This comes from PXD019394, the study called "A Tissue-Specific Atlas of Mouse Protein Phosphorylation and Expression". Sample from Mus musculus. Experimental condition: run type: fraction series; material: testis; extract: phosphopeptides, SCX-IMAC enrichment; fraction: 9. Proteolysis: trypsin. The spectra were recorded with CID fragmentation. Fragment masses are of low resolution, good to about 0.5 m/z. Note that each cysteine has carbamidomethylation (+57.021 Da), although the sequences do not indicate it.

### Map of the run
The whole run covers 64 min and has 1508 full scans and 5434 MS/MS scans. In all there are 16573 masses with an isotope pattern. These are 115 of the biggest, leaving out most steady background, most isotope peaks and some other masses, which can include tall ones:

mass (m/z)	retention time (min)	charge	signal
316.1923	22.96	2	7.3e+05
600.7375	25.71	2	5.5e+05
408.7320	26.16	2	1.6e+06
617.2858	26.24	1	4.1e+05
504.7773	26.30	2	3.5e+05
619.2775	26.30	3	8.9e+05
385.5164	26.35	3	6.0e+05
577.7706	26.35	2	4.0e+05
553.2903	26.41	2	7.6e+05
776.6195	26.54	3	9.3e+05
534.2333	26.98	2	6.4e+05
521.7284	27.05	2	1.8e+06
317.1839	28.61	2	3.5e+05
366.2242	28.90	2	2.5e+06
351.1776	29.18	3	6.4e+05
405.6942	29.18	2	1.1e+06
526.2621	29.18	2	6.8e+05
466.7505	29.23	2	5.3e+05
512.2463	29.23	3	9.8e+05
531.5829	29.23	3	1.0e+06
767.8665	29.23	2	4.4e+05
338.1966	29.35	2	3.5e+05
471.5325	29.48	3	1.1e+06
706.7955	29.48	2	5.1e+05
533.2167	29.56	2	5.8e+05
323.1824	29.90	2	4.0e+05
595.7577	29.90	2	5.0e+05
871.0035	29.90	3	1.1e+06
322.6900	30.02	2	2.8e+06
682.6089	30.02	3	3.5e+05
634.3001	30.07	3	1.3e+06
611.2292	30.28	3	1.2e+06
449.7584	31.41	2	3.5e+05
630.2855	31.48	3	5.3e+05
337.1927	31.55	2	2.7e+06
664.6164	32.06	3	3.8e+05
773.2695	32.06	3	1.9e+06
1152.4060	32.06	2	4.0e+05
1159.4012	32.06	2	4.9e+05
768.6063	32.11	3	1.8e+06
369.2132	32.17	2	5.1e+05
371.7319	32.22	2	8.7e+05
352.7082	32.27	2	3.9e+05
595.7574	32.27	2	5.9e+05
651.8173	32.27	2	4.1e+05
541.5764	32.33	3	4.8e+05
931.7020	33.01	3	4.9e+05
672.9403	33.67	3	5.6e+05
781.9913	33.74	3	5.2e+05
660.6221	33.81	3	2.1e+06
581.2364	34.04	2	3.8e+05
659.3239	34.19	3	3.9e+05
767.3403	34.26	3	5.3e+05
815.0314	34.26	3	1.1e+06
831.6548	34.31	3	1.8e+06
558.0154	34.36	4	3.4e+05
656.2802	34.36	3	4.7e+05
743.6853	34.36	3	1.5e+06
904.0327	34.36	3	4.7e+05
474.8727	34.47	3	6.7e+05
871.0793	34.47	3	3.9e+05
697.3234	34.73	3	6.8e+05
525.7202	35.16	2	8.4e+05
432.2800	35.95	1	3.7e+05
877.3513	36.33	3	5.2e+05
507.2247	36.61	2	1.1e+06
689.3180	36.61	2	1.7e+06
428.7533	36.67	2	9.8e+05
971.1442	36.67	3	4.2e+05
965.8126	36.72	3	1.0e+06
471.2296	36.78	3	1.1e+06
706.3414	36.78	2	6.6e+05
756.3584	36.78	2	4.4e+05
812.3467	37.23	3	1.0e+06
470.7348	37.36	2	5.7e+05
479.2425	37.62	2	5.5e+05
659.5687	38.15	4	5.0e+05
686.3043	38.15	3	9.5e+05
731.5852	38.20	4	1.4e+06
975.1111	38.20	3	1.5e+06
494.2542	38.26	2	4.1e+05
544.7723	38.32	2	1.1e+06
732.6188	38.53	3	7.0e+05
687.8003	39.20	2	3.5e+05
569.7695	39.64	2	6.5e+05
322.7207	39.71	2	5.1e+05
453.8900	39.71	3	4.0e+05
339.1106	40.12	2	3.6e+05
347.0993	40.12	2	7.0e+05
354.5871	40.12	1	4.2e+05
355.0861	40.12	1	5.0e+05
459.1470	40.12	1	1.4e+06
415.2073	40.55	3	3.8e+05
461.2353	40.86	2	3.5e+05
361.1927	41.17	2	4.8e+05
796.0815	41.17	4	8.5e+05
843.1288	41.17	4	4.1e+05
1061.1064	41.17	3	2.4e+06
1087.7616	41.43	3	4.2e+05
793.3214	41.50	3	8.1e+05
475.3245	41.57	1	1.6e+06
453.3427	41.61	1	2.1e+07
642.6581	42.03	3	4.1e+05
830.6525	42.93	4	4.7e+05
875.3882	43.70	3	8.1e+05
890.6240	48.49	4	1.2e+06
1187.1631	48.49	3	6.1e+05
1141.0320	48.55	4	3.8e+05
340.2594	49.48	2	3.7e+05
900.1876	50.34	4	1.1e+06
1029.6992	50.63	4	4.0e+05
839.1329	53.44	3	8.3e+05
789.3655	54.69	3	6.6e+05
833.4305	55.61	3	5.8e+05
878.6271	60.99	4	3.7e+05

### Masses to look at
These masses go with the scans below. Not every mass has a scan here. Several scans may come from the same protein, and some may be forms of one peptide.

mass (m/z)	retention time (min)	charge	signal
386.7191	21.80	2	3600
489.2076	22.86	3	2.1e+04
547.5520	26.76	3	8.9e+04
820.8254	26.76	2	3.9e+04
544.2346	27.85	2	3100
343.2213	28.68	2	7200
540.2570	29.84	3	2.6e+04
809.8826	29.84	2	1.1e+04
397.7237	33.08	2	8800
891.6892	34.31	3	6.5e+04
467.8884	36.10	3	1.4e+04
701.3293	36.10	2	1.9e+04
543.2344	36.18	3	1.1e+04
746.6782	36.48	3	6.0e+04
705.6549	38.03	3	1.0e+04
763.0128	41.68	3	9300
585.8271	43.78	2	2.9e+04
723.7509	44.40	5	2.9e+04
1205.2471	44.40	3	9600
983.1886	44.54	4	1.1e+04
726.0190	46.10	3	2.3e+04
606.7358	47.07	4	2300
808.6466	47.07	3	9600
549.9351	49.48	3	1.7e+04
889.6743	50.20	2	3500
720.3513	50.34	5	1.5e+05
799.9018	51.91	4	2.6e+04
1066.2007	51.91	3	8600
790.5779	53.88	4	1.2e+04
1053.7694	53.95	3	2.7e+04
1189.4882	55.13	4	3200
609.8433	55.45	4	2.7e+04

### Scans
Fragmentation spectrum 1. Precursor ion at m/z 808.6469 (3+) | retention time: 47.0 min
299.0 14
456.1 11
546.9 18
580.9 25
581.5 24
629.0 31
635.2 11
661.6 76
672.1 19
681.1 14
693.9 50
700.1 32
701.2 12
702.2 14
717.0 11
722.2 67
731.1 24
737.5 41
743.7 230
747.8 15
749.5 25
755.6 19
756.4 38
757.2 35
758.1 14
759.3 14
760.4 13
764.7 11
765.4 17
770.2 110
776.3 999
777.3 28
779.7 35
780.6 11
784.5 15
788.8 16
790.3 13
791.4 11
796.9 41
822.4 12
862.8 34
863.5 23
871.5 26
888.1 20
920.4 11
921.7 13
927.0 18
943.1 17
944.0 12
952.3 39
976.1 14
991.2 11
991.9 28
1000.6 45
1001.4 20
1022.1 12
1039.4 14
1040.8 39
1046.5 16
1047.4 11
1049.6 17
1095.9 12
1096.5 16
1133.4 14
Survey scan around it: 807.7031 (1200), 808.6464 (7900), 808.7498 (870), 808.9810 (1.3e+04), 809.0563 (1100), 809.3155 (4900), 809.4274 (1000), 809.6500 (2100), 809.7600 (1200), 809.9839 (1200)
Fragment assignments:
580.9  y9++
779.7  y12++
862.8  y13++
770.2  y12-H2O++
1000.6  y16-H3PO4++
776.3  precursor-H3PO4+++
Top hit: YYEEDS[Phospho]DS[Phospho]DKEWMAALRR
ID confidence: high

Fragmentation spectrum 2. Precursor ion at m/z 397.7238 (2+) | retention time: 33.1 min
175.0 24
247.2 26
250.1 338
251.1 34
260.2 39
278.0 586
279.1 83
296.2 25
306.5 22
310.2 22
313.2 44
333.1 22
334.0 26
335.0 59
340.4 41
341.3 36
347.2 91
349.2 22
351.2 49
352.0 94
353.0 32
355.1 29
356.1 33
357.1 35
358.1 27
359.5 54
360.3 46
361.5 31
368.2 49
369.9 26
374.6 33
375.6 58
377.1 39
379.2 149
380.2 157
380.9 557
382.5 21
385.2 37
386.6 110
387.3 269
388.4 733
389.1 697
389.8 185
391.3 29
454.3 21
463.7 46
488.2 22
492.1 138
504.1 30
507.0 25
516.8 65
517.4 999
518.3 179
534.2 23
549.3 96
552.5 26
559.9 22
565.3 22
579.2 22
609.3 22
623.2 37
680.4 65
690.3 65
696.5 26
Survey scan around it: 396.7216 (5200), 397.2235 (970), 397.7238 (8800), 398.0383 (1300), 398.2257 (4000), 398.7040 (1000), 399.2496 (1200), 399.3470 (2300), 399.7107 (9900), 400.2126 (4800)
Fragment assignments:
347.2  y3
517.4  y5
680.4  y6
278.0  b2
335.0  b3
549.3  b5
250.1  a2
388.4  precursor-H2O++
518.3  y5 isotope
Top hit: NYGITVK
ID confidence: medium

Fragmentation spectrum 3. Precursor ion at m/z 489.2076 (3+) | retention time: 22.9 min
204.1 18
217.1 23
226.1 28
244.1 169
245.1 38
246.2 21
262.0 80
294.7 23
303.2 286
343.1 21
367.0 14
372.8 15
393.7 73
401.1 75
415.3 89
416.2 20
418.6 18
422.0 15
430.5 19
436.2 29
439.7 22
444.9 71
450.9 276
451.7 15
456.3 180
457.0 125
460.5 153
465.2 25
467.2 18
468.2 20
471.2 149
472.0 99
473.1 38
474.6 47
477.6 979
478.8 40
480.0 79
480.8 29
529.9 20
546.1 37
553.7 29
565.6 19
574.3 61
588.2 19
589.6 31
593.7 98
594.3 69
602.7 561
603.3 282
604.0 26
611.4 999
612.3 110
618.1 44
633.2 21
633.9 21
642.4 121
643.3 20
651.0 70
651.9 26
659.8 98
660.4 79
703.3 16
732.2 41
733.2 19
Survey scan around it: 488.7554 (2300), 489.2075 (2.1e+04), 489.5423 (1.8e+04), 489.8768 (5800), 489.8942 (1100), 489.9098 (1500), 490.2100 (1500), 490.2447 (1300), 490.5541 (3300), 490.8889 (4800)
Fragment assignments:
393.7  y7++
477.6  y8++
574.3  y10++
602.7  y11++
659.8  y12++
262.0  b2
439.7  b8++
244.1  b2-H2O
611.4  b12-H3PO4++
457.0  precursor-H3PO4+++
Top hit: FNGGHS[Phospho]PTQSPEK
ID confidence: fairly high

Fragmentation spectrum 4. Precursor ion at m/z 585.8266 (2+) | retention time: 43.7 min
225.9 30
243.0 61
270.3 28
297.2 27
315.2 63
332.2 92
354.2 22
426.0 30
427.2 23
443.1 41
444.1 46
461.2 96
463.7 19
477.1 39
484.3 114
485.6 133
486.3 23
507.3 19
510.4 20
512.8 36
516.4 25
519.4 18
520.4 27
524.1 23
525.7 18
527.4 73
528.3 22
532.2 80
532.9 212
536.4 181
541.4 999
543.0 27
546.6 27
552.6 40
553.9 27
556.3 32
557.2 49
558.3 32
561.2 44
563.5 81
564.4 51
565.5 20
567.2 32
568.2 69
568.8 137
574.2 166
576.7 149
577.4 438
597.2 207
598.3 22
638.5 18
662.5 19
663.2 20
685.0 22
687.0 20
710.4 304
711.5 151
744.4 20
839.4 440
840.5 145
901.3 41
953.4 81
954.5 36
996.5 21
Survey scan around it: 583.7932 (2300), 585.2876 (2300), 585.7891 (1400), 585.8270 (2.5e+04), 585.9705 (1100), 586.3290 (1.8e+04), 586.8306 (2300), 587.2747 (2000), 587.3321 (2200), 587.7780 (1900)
Fragment assignments:
332.2  y3
461.2  y4
574.2  y5
901.3  y8
270.3  b2
484.3  b4
597.2  b5
710.4  b6
839.4  b7
953.4  b8
541.4  b9++
443.1  y4-H2O
444.1  y4-NH3
556.3  y5-H2O
557.2  y5-NH3
576.7  precursor-H2O++
598.3  b5 isotope
711.5  b6 isotope
840.5  b7 isotope
954.5  b8 isotope
Top hit: IRVDILENQA
ID confidence: high

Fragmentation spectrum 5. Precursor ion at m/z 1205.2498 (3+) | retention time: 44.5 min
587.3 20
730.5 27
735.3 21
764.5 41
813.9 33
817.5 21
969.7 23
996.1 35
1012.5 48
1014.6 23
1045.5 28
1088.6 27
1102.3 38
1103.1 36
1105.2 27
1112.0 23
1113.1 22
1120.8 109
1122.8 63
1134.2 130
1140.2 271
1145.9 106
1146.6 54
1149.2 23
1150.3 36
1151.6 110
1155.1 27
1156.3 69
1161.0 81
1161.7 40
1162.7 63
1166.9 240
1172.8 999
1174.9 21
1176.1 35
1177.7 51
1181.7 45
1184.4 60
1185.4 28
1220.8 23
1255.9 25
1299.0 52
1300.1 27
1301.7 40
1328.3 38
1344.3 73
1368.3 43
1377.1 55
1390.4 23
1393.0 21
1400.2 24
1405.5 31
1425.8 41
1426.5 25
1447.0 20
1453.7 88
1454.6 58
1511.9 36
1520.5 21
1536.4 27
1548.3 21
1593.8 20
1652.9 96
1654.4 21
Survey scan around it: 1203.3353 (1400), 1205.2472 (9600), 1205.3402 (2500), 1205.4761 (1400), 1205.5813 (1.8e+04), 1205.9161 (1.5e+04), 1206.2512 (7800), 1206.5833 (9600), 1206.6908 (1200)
Fragment assignments:
764.5  y8
1014.6  y10
1453.7  y27++
1120.8  y31+++
735.3  b13-H3PO4++
Top hit: SS[Phospho]PQLDPLRKS[Phospho]PTM[Oxidation]EQAVQTASAHLPAPAPVGR
ID confidence: very low
Other possibilities: SS[Phospho]PQLDPLRKSPTM[Oxidation]EQAVQTAS[Phospho]AHLPAPAPVGR (very low); S[Phospho]SPQLDPLRKS[Phospho]PTM[Oxidation]EQAVQTASAHLPAPAPVGR (very low); S[Phospho]SPQLDPLRKSPTM[Oxidation]EQAVQTAS[Phospho]AHLPAPAPVGR (very low)
The site of the modification is ambiguous.

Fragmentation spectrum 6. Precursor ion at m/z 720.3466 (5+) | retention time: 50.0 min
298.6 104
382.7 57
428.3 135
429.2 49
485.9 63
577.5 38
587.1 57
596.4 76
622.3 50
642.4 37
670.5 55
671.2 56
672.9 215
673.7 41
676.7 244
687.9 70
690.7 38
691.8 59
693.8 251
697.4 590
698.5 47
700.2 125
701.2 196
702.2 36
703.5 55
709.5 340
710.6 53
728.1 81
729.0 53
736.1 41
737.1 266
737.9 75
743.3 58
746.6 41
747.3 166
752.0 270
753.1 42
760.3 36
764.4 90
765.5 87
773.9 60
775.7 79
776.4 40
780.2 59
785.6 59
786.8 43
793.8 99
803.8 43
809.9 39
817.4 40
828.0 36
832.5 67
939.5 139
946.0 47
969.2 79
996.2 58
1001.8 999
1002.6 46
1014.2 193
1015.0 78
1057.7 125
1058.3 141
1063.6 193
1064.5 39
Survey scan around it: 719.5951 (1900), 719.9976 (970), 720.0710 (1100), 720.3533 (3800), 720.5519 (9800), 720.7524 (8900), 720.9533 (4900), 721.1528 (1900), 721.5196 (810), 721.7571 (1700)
Fragment assignments:
428.3  y4
596.4  y6
298.6  y6++
764.4  y8
672.9  y14++
737.1  y15++
1014.2  b17++
1063.6  b18++
709.5  b18+++
752.0  b19+++
1001.8  b27+++
747.3  y8-NH3
701.2  precursor-H3PO4^5
429.2  y4 isotope
Top hit: SS[Phospho]PQLDPLRKS[Phospho]PTMEQAVQTASAHLPAPAPVGR
ID confidence: very low
Other possibilities: S[Phospho]SPQLDPLRKS[Phospho]PTMEQAVQTASAHLPAPAPVGR (very low); S[Phospho]S[Phospho]PQLDPLRKSPTMEQAVQTASAHLPAPAPVGR (very low); SS[Phospho]PQLDPLRKSPT[Phospho]MEQAVQTASAHLPAPAPVGR (very low)
The site of the modification is ambiguous.

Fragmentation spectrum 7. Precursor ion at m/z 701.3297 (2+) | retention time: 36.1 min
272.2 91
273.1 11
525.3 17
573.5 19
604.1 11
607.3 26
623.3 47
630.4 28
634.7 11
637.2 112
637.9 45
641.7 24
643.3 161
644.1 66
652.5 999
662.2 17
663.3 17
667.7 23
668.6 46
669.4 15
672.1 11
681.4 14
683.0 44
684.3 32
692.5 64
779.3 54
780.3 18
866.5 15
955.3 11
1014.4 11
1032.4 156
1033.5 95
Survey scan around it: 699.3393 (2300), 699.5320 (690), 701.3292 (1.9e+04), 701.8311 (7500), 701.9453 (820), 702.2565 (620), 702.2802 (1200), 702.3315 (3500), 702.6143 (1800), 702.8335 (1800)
Fragment assignments:
272.2  y2
607.3  y10++
525.3  y5-H3PO4
681.4  y6-H3PO4
641.7  y11-H2O++
1032.4  b10-H3PO4
652.5  precursor-H3PO4++
692.5  precursor-H2O++
1033.5  b10-H3PO4 isotope
Top hit: TSFSLSRPSS[Phospho]PR
ID confidence: medium
Other possibilities: TSFSLSRPS[Phospho]SPR (very low)
The site of the modification is ambiguous.

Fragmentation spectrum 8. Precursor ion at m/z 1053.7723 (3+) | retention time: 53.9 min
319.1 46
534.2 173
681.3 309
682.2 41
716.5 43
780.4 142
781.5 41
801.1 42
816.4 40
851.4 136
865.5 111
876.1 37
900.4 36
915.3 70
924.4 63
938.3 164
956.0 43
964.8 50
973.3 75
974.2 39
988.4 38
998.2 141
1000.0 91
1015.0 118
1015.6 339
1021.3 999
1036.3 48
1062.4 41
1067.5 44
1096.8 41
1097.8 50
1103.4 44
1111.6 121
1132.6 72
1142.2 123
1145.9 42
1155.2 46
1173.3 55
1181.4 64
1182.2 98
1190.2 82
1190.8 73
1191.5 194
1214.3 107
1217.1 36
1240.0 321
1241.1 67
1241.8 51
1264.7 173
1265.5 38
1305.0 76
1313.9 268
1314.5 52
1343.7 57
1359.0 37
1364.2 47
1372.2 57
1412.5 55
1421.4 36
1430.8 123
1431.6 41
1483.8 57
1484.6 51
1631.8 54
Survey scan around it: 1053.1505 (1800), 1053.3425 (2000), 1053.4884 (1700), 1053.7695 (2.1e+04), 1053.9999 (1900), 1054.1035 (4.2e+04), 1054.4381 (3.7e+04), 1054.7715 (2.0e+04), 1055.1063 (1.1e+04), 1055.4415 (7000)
Fragment assignments:
534.2  y5
681.3  y6
851.4  y8
938.3  y9
1067.5  y10
1214.3  y11
1343.7  y12
1430.8  y13
956.0  y17++
1096.8  y19++
865.5  b13++
973.3  b15++
1111.6  b17++
1155.2  b18++
1190.2  b19++
1240.0  b20++
1313.9  b21++
1036.3  b8-H3PO4
924.4  b15-H3PO4++
998.2  b16-H3PO4++
1062.4  b17-H3PO4++
1182.2  b19-NH3++
1264.7  b21-H3PO4++
1372.2  b23-H3PO4++
780.4  y7 or y14++
1021.3  precursor-H3PO4+++
682.2  y6 isotope
Top hit: WCHIVRDS[Phospho]DS[Phospho]LAESEFESAVFSQGSR
ID confidence: high

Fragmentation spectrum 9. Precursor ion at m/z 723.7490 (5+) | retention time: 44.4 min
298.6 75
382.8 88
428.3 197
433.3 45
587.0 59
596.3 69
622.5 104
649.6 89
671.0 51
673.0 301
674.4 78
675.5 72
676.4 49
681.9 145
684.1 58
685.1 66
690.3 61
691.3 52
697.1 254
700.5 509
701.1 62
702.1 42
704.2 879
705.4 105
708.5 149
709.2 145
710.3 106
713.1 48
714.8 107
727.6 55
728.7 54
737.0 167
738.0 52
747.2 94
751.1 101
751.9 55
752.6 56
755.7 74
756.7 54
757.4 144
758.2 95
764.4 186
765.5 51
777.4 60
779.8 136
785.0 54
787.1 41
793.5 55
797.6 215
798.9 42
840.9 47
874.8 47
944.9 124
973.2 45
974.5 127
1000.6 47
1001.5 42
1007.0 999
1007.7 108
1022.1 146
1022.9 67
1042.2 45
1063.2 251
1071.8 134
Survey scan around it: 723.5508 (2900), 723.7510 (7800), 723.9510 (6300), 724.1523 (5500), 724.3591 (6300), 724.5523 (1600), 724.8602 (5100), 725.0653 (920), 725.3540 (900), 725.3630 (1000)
Fragment assignments:
428.3  y4
596.3  y6
764.4  y8
382.8  y8++
622.5  y13++
673.0  y14++
737.0  y15++
1022.1  b17++
681.9  b17+++
1071.8  b18++
714.8  b18+++
757.4  b19+++
1007.0  b27+++
690.3  b6-H2O
973.2  b17-H3PO4++
704.2  precursor-H3PO4^5
765.5  y8 isotope
Top hit: SS[Phospho]PQLDPLRKS[Phospho]PTM[Oxidation]EQAVQTASAHLPAPAPVGR selected as M+1
ID confidence: low
Other possibilities: S[Phospho]SPQLDPLRKS[Phospho]PTM[Oxidation]EQAVQTASAHLPAPAPVGR selected as M+1 (very low); SS[Phospho]PQLDPLRKSPT[Phospho]M[Oxidation]EQAVQTASAHLPAPAPVGR selected as M+1 (very low)
The site of the modification is ambiguous.

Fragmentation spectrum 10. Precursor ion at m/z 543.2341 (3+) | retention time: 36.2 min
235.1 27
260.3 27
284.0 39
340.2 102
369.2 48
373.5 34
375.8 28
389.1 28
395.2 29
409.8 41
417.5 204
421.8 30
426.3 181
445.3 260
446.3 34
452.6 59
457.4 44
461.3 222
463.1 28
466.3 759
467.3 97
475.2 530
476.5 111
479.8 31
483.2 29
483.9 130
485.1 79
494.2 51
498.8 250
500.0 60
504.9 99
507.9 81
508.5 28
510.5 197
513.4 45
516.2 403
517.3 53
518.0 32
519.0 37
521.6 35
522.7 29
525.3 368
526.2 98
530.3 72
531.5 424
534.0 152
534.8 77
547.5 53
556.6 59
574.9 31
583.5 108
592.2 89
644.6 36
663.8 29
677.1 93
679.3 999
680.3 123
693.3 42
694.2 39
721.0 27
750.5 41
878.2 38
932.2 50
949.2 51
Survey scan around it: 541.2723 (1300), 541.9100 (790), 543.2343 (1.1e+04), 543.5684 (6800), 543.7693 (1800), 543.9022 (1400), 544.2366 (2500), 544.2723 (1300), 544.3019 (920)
Fragment assignments:
445.3  y5
516.2  y6
679.3  y7
340.2  y7++
750.5  y8
375.8  y8++
476.5  y10++
525.3  y11++
677.1  b5
878.2  b7
475.2  b8++
693.3  b6-H3PO4
426.3  b8-H3PO4++
466.3  b8-H2O++
507.9  b9-H3PO4++
592.2  b10++ or b11-H3PO4++
446.3  y5 isotope
517.3  y6 isotope
680.3  y7 isotope
Top hit: S[Phospho]HSWVNSAYAPGGSK
ID confidence: medium
Other possibilities: SHS[Phospho]WVNSAYAPGGSK (very low)
The site of the modification is ambiguous.

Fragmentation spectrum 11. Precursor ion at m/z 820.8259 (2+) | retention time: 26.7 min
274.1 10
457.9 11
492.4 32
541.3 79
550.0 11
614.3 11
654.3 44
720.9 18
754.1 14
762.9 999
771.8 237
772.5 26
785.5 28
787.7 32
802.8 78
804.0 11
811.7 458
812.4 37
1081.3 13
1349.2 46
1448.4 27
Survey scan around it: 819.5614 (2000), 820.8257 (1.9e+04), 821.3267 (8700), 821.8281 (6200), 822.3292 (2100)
Fragment assignments:
274.1  y2
785.5  y6
492.4  y8-H3PO4++
654.3  y10-H2O++
1349.2  b11-H2O
1448.4  b12-H2O
771.8  precursor-H3PO4++
811.7  precursor-H2O++
Top hit: EADEDS[Phospho]EPEREVR
ID confidence: high

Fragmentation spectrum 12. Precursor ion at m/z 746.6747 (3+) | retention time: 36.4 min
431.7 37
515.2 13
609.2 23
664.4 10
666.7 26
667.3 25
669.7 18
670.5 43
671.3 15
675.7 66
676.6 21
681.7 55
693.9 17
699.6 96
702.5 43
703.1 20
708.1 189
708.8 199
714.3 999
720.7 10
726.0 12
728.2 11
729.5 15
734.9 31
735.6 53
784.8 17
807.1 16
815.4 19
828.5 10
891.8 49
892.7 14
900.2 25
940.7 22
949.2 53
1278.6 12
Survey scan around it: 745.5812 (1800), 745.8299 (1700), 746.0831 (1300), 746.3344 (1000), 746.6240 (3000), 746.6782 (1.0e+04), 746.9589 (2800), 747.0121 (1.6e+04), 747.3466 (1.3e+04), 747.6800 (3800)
Fragment assignments:
609.2  y5
431.7  y7++
891.8  y15++
708.8  y18+++
667.3  y6-H3PO4
735.6  y13-H3PO4++
940.7  y16-H2O++
1278.6  b12-H3PO4
949.2  b17-H3PO4++
714.3  precursor-H3PO4+++
Top hit: NPEDKSPQLSLS[Phospho]PRPTS[Phospho]PK
ID confidence: medium
Other possibilities: NPEDKSPQLSLS[Phospho]PRPT[Phospho]SPK (very low)
The site of the modification is ambiguous.

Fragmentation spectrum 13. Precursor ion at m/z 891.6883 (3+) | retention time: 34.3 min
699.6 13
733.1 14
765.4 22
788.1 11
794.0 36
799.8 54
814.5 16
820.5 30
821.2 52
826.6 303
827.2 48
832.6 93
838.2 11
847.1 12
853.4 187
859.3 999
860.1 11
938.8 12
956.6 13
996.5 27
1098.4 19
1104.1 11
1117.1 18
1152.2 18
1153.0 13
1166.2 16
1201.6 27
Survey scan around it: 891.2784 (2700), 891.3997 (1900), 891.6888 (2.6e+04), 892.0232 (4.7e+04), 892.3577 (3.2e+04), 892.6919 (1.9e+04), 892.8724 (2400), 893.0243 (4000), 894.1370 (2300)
Fragment assignments: no assignments
Top hit: none found

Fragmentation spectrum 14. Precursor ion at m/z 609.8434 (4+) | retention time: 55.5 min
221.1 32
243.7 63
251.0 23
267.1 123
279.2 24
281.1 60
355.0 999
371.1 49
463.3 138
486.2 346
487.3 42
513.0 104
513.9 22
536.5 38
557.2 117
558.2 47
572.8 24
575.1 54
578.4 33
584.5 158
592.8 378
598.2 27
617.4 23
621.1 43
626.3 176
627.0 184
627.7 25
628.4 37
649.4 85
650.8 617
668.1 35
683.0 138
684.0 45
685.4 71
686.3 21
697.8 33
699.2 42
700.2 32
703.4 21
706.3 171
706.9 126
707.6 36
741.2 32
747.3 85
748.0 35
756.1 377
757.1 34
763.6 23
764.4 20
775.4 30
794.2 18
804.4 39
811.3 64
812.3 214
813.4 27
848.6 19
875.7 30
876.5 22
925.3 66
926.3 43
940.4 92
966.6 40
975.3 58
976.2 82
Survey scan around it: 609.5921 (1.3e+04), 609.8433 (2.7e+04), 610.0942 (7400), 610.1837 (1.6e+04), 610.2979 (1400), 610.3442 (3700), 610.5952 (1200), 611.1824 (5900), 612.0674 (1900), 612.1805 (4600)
Fragment assignments:
486.2  y4
557.2  y5
685.4  y6
592.8  y10++
649.4  y11++
706.9  y12++
756.1  y13++
699.2  b6
812.3  b7
463.3  b8++
513.0  b9++
627.0  b11++
940.4  b16++
976.2  b17++
747.3  b13++ or y13-H2O++
487.3  y4 isotope
558.2  y5 isotope
686.3  y6 isotope
813.4  b7 isotope
Top hit: [Acetyl]-ATLKDQLIVDLLKEEQAPQNK
ID confidence: fairly high

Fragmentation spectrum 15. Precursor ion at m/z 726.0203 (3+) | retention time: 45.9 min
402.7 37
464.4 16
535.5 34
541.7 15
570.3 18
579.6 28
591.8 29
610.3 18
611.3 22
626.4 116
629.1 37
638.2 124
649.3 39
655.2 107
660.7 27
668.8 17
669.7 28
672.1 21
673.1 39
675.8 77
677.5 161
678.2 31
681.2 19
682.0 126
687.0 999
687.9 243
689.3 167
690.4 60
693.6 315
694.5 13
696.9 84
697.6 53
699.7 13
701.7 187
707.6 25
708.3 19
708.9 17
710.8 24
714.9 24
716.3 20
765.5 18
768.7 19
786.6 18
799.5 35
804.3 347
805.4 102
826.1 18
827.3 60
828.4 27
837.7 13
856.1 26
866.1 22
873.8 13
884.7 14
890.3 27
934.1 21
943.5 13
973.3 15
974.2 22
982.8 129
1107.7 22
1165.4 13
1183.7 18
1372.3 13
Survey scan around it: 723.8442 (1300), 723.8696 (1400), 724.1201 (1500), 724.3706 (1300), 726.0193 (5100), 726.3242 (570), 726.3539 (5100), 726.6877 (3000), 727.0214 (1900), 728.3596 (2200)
Fragment assignments:
827.3  y8
638.2  y12++
687.0  y13++
799.5  y15++
856.1  y16++
982.8  y18++
804.3  b7
402.7  b7++
535.5  b10++
591.8  b11++
611.3  y6-H2O
701.7  y14-H3PO4++
626.4  b12-H3PO4++
714.9  b13-H2O++
655.2  y18+++ or y19-H3PO4+++
693.6  precursor-H3PO4+++
805.4  b7 isotope
828.4  y8 isotope
Top hit: DPPRLPQPPALS[Phospho]PTSLHSAD
ID confidence: high

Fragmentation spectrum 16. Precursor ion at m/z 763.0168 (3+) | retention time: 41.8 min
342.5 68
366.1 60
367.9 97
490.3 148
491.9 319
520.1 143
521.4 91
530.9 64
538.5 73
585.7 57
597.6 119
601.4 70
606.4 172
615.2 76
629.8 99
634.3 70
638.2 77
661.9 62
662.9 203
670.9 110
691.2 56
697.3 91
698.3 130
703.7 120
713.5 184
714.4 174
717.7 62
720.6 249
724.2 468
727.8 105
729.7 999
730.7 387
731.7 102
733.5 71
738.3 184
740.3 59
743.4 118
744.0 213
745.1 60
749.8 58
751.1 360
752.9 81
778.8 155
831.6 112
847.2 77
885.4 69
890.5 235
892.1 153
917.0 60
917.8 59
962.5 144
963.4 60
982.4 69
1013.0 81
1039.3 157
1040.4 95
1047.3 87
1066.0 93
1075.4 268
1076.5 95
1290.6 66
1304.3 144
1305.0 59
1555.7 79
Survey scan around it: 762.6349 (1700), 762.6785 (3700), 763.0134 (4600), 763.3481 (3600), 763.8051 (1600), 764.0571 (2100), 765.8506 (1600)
Fragment assignments:
490.3  y4
634.3  y6
366.1  y7++
885.4  y9
982.4  y10
491.9  y10++
1039.3  y11
520.1  y11++
606.4  y13++
662.9  y14++
962.5  b8
1075.4  b9
538.5  b9++
1304.3  b12
749.8  b14++
1555.7  b15
778.8  b15++
1013.0  b20++
1066.0  y21-H2O++
751.1  b7-H3PO4
615.2  b11-H2O++
1047.3  b21-H2O++ or a9
963.4  b8 isotope
1040.4  y11 isotope
1076.5  b9 isotope
Top hit: HIS[Phospho]SSQELLGDGPPGPGSPMSR selected as M+1
ID confidence: very low
Other possibilities: HISS[Phospho]SQELLGDGPPGPGSPMSR selected as M+1 (very low); HISSS[Phospho]QELLGDGPPGPGSPMSR selected as M+1 (very low)
The site of the modification is ambiguous.

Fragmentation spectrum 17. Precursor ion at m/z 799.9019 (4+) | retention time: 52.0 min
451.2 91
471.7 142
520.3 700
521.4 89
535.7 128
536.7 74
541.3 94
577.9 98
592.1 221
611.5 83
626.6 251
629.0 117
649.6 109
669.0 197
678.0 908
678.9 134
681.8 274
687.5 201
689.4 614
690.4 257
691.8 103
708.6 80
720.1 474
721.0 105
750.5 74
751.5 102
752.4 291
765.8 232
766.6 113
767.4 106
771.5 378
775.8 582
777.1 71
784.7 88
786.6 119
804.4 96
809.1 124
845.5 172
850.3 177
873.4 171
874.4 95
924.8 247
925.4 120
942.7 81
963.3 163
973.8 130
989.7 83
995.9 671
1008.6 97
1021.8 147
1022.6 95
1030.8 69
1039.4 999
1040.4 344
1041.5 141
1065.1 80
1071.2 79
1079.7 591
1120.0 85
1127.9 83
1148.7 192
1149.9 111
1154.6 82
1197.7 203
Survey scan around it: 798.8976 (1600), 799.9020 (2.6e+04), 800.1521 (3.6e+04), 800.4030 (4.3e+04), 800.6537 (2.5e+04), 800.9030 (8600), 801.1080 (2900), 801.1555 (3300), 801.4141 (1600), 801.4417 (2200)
Relative to scan 15, the neutral mass is about 1020.54 Da heavier. Shared peaks include scan 15's b7 and b11++. Moved by the same mass, divided by the ion's charge: scan 15's y12++ to 1148.7 (y21++ here).
Fragment assignments:
845.5  y7
942.7  y8
1039.4  y9
520.3  y9++
1154.6  y10
924.8  y17++
1148.7  y21++
995.9  y27+++
804.4  b7
451.2  b8++
592.1  b11++
1079.7  b20++
626.6  b12-H3PO4++
1030.8  b20-H3PO4++
720.1  b20+++ or b21-H3PO4+++
1127.9  b21++ or b22-H3PO4++
775.8  precursor-H3PO4++++
1040.4  y9 isotope
Top hit: DPPRLPQPPALS[Phospho]PTSLHSADPPPVLTMER
ID confidence: fairly high
Other possibilities: DPPRLPQPPALSPTS[Phospho]LHSADPPPVLTMER (very low)
The site of the modification is ambiguous.

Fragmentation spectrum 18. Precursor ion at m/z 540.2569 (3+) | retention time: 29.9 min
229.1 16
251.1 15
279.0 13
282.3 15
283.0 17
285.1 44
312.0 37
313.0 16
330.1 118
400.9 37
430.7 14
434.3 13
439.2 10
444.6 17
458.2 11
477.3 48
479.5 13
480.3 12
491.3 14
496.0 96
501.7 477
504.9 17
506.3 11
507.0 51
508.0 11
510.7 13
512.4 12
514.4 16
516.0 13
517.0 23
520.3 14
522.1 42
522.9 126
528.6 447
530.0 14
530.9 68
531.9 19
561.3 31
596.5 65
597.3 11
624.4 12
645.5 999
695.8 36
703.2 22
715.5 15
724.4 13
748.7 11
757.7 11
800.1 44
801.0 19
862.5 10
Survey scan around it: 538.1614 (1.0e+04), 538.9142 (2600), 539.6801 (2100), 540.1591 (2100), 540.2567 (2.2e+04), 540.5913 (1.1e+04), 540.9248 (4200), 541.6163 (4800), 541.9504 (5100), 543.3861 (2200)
Fragment assignments:
703.2  y6
561.3  y10++
645.5  y12++
695.8  y13++
330.1  b4
285.1  y2-H2O
312.0  b4-H2O
Top hit: NGGTPAPGS[Phospho]PAESLRK
ID confidence: fairly high

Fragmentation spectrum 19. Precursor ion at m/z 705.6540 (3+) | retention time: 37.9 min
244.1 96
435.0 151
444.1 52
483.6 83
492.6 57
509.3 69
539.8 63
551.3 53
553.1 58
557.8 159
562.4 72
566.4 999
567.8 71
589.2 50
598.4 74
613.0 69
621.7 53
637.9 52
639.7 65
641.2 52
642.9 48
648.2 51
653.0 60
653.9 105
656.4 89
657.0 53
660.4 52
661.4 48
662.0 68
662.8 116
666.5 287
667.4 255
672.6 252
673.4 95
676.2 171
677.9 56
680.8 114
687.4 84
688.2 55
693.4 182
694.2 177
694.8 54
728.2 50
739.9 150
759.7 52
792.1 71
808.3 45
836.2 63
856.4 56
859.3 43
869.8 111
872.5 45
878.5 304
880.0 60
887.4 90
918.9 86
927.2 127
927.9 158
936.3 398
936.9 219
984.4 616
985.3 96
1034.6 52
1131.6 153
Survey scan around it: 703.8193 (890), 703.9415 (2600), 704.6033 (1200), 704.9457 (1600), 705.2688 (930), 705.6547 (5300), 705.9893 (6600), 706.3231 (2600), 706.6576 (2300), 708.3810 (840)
Fragment assignments:
244.1  y2
1034.6  y9
1131.6  y10
566.4  y10++
728.2  b6
856.4  b7
984.4  b8
598.4  b10++
880.0  b15++
936.9  b16++
687.4  y6-H2O
657.0  b12-H3PO4++
887.4  b16-H3PO4++
985.3  b8 isotope
Top hit: RTS[Phospho]STDQQPNQSNFSLPK
ID confidence: very low
Other possibilities: RTSS[Phospho]TDQQPNQSNFSLPK (very low); RT[Phospho]SSTDQQPNQSNFSLPK (very low); RTSST[Phospho]DQQPNQSNFSLPK (very low)
The site of the modification is ambiguous.

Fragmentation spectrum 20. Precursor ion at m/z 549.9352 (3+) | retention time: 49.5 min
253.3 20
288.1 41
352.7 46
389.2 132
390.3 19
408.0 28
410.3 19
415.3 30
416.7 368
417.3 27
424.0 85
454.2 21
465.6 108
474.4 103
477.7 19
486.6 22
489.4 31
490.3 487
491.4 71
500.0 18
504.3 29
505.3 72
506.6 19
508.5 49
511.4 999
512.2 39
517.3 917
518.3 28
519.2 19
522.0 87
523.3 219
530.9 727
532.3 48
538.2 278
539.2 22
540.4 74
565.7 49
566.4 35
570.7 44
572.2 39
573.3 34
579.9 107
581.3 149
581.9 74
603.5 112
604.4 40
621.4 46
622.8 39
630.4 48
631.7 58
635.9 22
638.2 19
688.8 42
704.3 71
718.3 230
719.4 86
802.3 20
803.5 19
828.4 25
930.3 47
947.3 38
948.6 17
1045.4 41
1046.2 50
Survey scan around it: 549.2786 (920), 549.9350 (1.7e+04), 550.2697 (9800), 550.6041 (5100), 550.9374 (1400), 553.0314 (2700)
Fragment assignments:
288.1  y2
389.2  y3
490.3  y4
603.5  y5
718.3  y6
424.0  y7++
489.4  y8++
504.3  b4
802.3  b6
930.3  b7
465.6  b7++
1045.4  b8
523.3  b8++
579.9  b9++
630.4  b10++
704.3  b6-H3PO4
352.7  b6-H3PO4++
416.7  b7-H3PO4++
474.4  b8-H3PO4++
530.9  b9-H3PO4++
581.3  b10-H3PO4++
517.3  precursor-H3PO4+++
390.3  y3 isotope
491.4  y4 isotope
604.4  y5 isotope
719.4  y6 isotope
Top hit: LRSFS[Phospho]MQDLTTIR
ID confidence: medium
Other possibilities: LRS[Phospho]FSMQDLTTIR (very low)
The site of the modification is ambiguous.

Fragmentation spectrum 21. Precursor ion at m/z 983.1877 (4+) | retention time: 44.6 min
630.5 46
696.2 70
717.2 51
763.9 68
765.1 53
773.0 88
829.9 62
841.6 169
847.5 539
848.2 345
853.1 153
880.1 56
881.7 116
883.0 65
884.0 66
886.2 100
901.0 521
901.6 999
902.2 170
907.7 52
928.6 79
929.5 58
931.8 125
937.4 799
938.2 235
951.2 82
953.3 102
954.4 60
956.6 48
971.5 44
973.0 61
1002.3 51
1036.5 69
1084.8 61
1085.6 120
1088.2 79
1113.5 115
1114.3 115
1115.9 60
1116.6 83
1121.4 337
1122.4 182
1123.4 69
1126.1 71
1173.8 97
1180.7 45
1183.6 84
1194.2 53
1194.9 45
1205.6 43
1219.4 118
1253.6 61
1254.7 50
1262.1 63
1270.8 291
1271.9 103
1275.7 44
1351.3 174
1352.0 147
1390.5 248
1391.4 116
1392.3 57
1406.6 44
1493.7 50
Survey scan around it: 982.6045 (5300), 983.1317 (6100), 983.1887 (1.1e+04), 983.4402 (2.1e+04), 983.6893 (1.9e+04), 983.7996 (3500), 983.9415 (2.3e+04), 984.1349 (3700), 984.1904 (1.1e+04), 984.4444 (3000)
Fragment assignments:
1183.6  y12
1113.5  y21++
1270.8  y24++
847.5  y24+++
937.4  y27+++
953.3  b7
1121.4  b9
1390.5  b12
881.7  b16++
1219.4  b34+++
773.0  b14++ or y15++
954.4  b7 isotope
1122.4  b9 isotope
1391.4  b12 isotope
Top hit: FEDYLREPAPGDPGCGPEELRPPS[Phospho]PASPEGPDTGQK
ID confidence: medium
Other possibilities: FEDYLREPAPGDPGCGPEELRPPSPAS[Phospho]PEGPDTGQK (very low)
The site of the modification is ambiguous.

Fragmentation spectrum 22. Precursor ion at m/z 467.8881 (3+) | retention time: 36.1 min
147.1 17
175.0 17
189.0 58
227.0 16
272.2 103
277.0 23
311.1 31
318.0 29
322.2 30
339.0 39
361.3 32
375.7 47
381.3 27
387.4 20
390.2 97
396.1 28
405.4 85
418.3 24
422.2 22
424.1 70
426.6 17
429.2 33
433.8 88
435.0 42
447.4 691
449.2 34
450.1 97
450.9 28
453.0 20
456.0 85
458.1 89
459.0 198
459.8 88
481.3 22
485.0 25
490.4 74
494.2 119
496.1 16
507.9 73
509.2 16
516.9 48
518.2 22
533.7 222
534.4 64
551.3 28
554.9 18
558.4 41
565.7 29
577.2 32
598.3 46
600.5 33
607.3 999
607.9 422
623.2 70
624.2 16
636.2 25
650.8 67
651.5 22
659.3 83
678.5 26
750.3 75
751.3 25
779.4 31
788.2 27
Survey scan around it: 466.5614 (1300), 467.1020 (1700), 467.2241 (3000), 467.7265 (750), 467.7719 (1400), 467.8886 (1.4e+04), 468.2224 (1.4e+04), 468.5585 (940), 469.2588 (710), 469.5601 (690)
Fragment assignments:
272.2  y2
433.8  y7++
490.4  y8++
533.7  y9++
607.3  y10++
405.4  y10+++
650.8  y11++
189.0  b2
558.4  y10-H3PO4++
516.9  b10-H3PO4++
390.2  y6++ or b7++
Top hit: TSFSLSRPSS[Phospho]PR
ID confidence: fairly high
Other possibilities: TSFSLSRPS[Phospho]SPR (very low)
The site of the modification is ambiguous.

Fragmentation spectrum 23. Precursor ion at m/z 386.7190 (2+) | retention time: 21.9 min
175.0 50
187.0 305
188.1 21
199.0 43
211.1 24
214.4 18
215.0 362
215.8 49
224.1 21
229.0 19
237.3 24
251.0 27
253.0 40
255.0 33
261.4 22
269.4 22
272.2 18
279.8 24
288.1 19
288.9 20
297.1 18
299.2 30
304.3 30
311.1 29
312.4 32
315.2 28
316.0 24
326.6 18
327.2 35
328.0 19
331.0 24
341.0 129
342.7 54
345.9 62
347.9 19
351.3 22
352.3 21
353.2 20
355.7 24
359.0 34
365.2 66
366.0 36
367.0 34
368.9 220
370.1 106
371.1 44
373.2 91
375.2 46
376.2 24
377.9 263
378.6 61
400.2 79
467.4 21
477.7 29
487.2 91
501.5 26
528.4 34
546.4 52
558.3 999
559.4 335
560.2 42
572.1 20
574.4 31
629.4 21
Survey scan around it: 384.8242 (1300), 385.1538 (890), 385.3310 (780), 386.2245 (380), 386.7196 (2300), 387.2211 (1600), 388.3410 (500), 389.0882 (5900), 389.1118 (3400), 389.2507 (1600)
Fragment assignments:
175.0  y1
373.2  y3
558.3  y5
215.0  b2
400.2  b4
187.0  a2
377.9  precursor-H2O++
559.4  y5 isotope
Top hit: TIGQPTR
ID confidence: medium

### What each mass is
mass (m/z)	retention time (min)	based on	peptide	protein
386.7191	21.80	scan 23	TIGQPTR (uncertain)	Piwil2, if the peptide is right
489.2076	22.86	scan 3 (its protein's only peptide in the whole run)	FNGGHS[Phospho]PTQSPEK	Cd2ap (rests on one peptide)
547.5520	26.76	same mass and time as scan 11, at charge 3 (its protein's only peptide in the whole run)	EADEDS[Phospho]EPEREVR	Usp39 (rests on one peptide)
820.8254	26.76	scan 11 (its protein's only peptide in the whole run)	EADEDS[Phospho]EPEREVR	Usp39 (rests on one peptide)
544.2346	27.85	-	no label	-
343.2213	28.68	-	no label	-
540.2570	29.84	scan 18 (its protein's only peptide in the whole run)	NGGTPAPGS[Phospho]PAESLRK	Tdrd7 (rests on one peptide)
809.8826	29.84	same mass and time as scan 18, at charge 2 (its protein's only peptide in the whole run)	NGGTPAPGS[Phospho]PAESLRK	Tdrd7 (rests on one peptide)
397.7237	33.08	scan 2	NYGITVK (uncertain)	Piwil2, if the peptide is right
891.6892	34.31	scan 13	no label	-
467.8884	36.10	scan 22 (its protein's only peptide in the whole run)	TSFSLSRPSS[Phospho]PR (site uncertain)	Rexo1 (rests on one peptide)
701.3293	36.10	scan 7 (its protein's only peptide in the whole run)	TSFSLSRPSS[Phospho]PR (site uncertain)	Rexo1 (rests on one peptide)
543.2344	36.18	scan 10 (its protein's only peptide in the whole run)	S[Phospho]HSWVNSAYAPGGSK (site uncertain)	Dock6 (rests on one peptide)
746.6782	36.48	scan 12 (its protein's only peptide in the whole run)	NPEDKSPQLSLS[Phospho]PRPTS[Phospho]PK (site uncertain)	Wiz (rests on one peptide)
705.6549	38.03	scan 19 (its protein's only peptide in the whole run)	RTS[Phospho]STDQQPNQSNFSLPK (site uncertain)	Rab11fip1 (rests on one peptide)
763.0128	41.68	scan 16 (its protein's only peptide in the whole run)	HIS[Phospho]SSQELLGDGPPGPGSPMSR selected as M+1 (site uncertain)	Caskin1 (rests on one peptide)
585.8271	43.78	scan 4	IRVDILENQA	Gstm2 (or a close relative)
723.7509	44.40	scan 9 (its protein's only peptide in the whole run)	SS[Phospho]PQLDPLRKS[Phospho]PTM[Oxidation]EQAVQTASAHLPAPAPVGR selected as M+1 (uncertain)	Lsm14a, if the peptide is right (rests on one peptide)
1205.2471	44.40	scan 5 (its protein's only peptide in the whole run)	SS[Phospho]PQLDPLRKS[Phospho]PTM[Oxidation]EQAVQTASAHLPAPAPVGR (only a guess)	Lsm14a, if the peptide is right (rests on one peptide)
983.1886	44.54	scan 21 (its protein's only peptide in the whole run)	FEDYLREPAPGDPGCGPEELRPPS[Phospho]PASPEGPDTGQK (site uncertain)	Oxr1 (rests on one peptide)
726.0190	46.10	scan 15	DPPRLPQPPALS[Phospho]PTSLHSAD	Piwil2
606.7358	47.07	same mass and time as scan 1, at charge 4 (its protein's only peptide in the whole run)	YYEEDS[Phospho]DS[Phospho]DKEWMAALRR	Pja1 (rests on one peptide)
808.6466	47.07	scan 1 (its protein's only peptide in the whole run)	YYEEDS[Phospho]DS[Phospho]DKEWMAALRR	Pja1 (rests on one peptide)
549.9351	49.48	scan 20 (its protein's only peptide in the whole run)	LRSFS[Phospho]MQDLTTIR (site uncertain)	Reep1 (rests on one peptide)
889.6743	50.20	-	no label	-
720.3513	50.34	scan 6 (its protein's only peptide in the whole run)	SS[Phospho]PQLDPLRKS[Phospho]PTMEQAVQTASAHLPAPAPVGR (only a guess)	Lsm14a, if the peptide is right (rests on one peptide)
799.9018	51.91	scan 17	DPPRLPQPPALS[Phospho]PTSLHSADPPPVLTMER (site uncertain)	Piwil2
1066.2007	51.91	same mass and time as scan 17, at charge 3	DPPRLPQPPALS[Phospho]PTSLHSADPPPVLTMER (site uncertain)	Piwil2
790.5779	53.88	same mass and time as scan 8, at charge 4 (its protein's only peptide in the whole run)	WCHIVRDS[Phospho]DS[Phospho]LAESEFESAVFSQGSR	Phtf1 (rests on one peptide)
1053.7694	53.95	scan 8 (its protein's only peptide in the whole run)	WCHIVRDS[Phospho]DS[Phospho]LAESEFESAVFSQGSR	Phtf1 (rests on one peptide)
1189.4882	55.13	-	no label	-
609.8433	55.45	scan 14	[Acetyl]-ATLKDQLIVDLLKEEQAPQNK	Ldha (or a close relative)

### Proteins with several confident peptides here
- Scans 15 and 17: 2 peptides of Piwi-like protein 2 (Piwil2, Q8CDG1). These scans cover residues 178-206 of its 971 residues. Scans 2 and 23 may belong here too.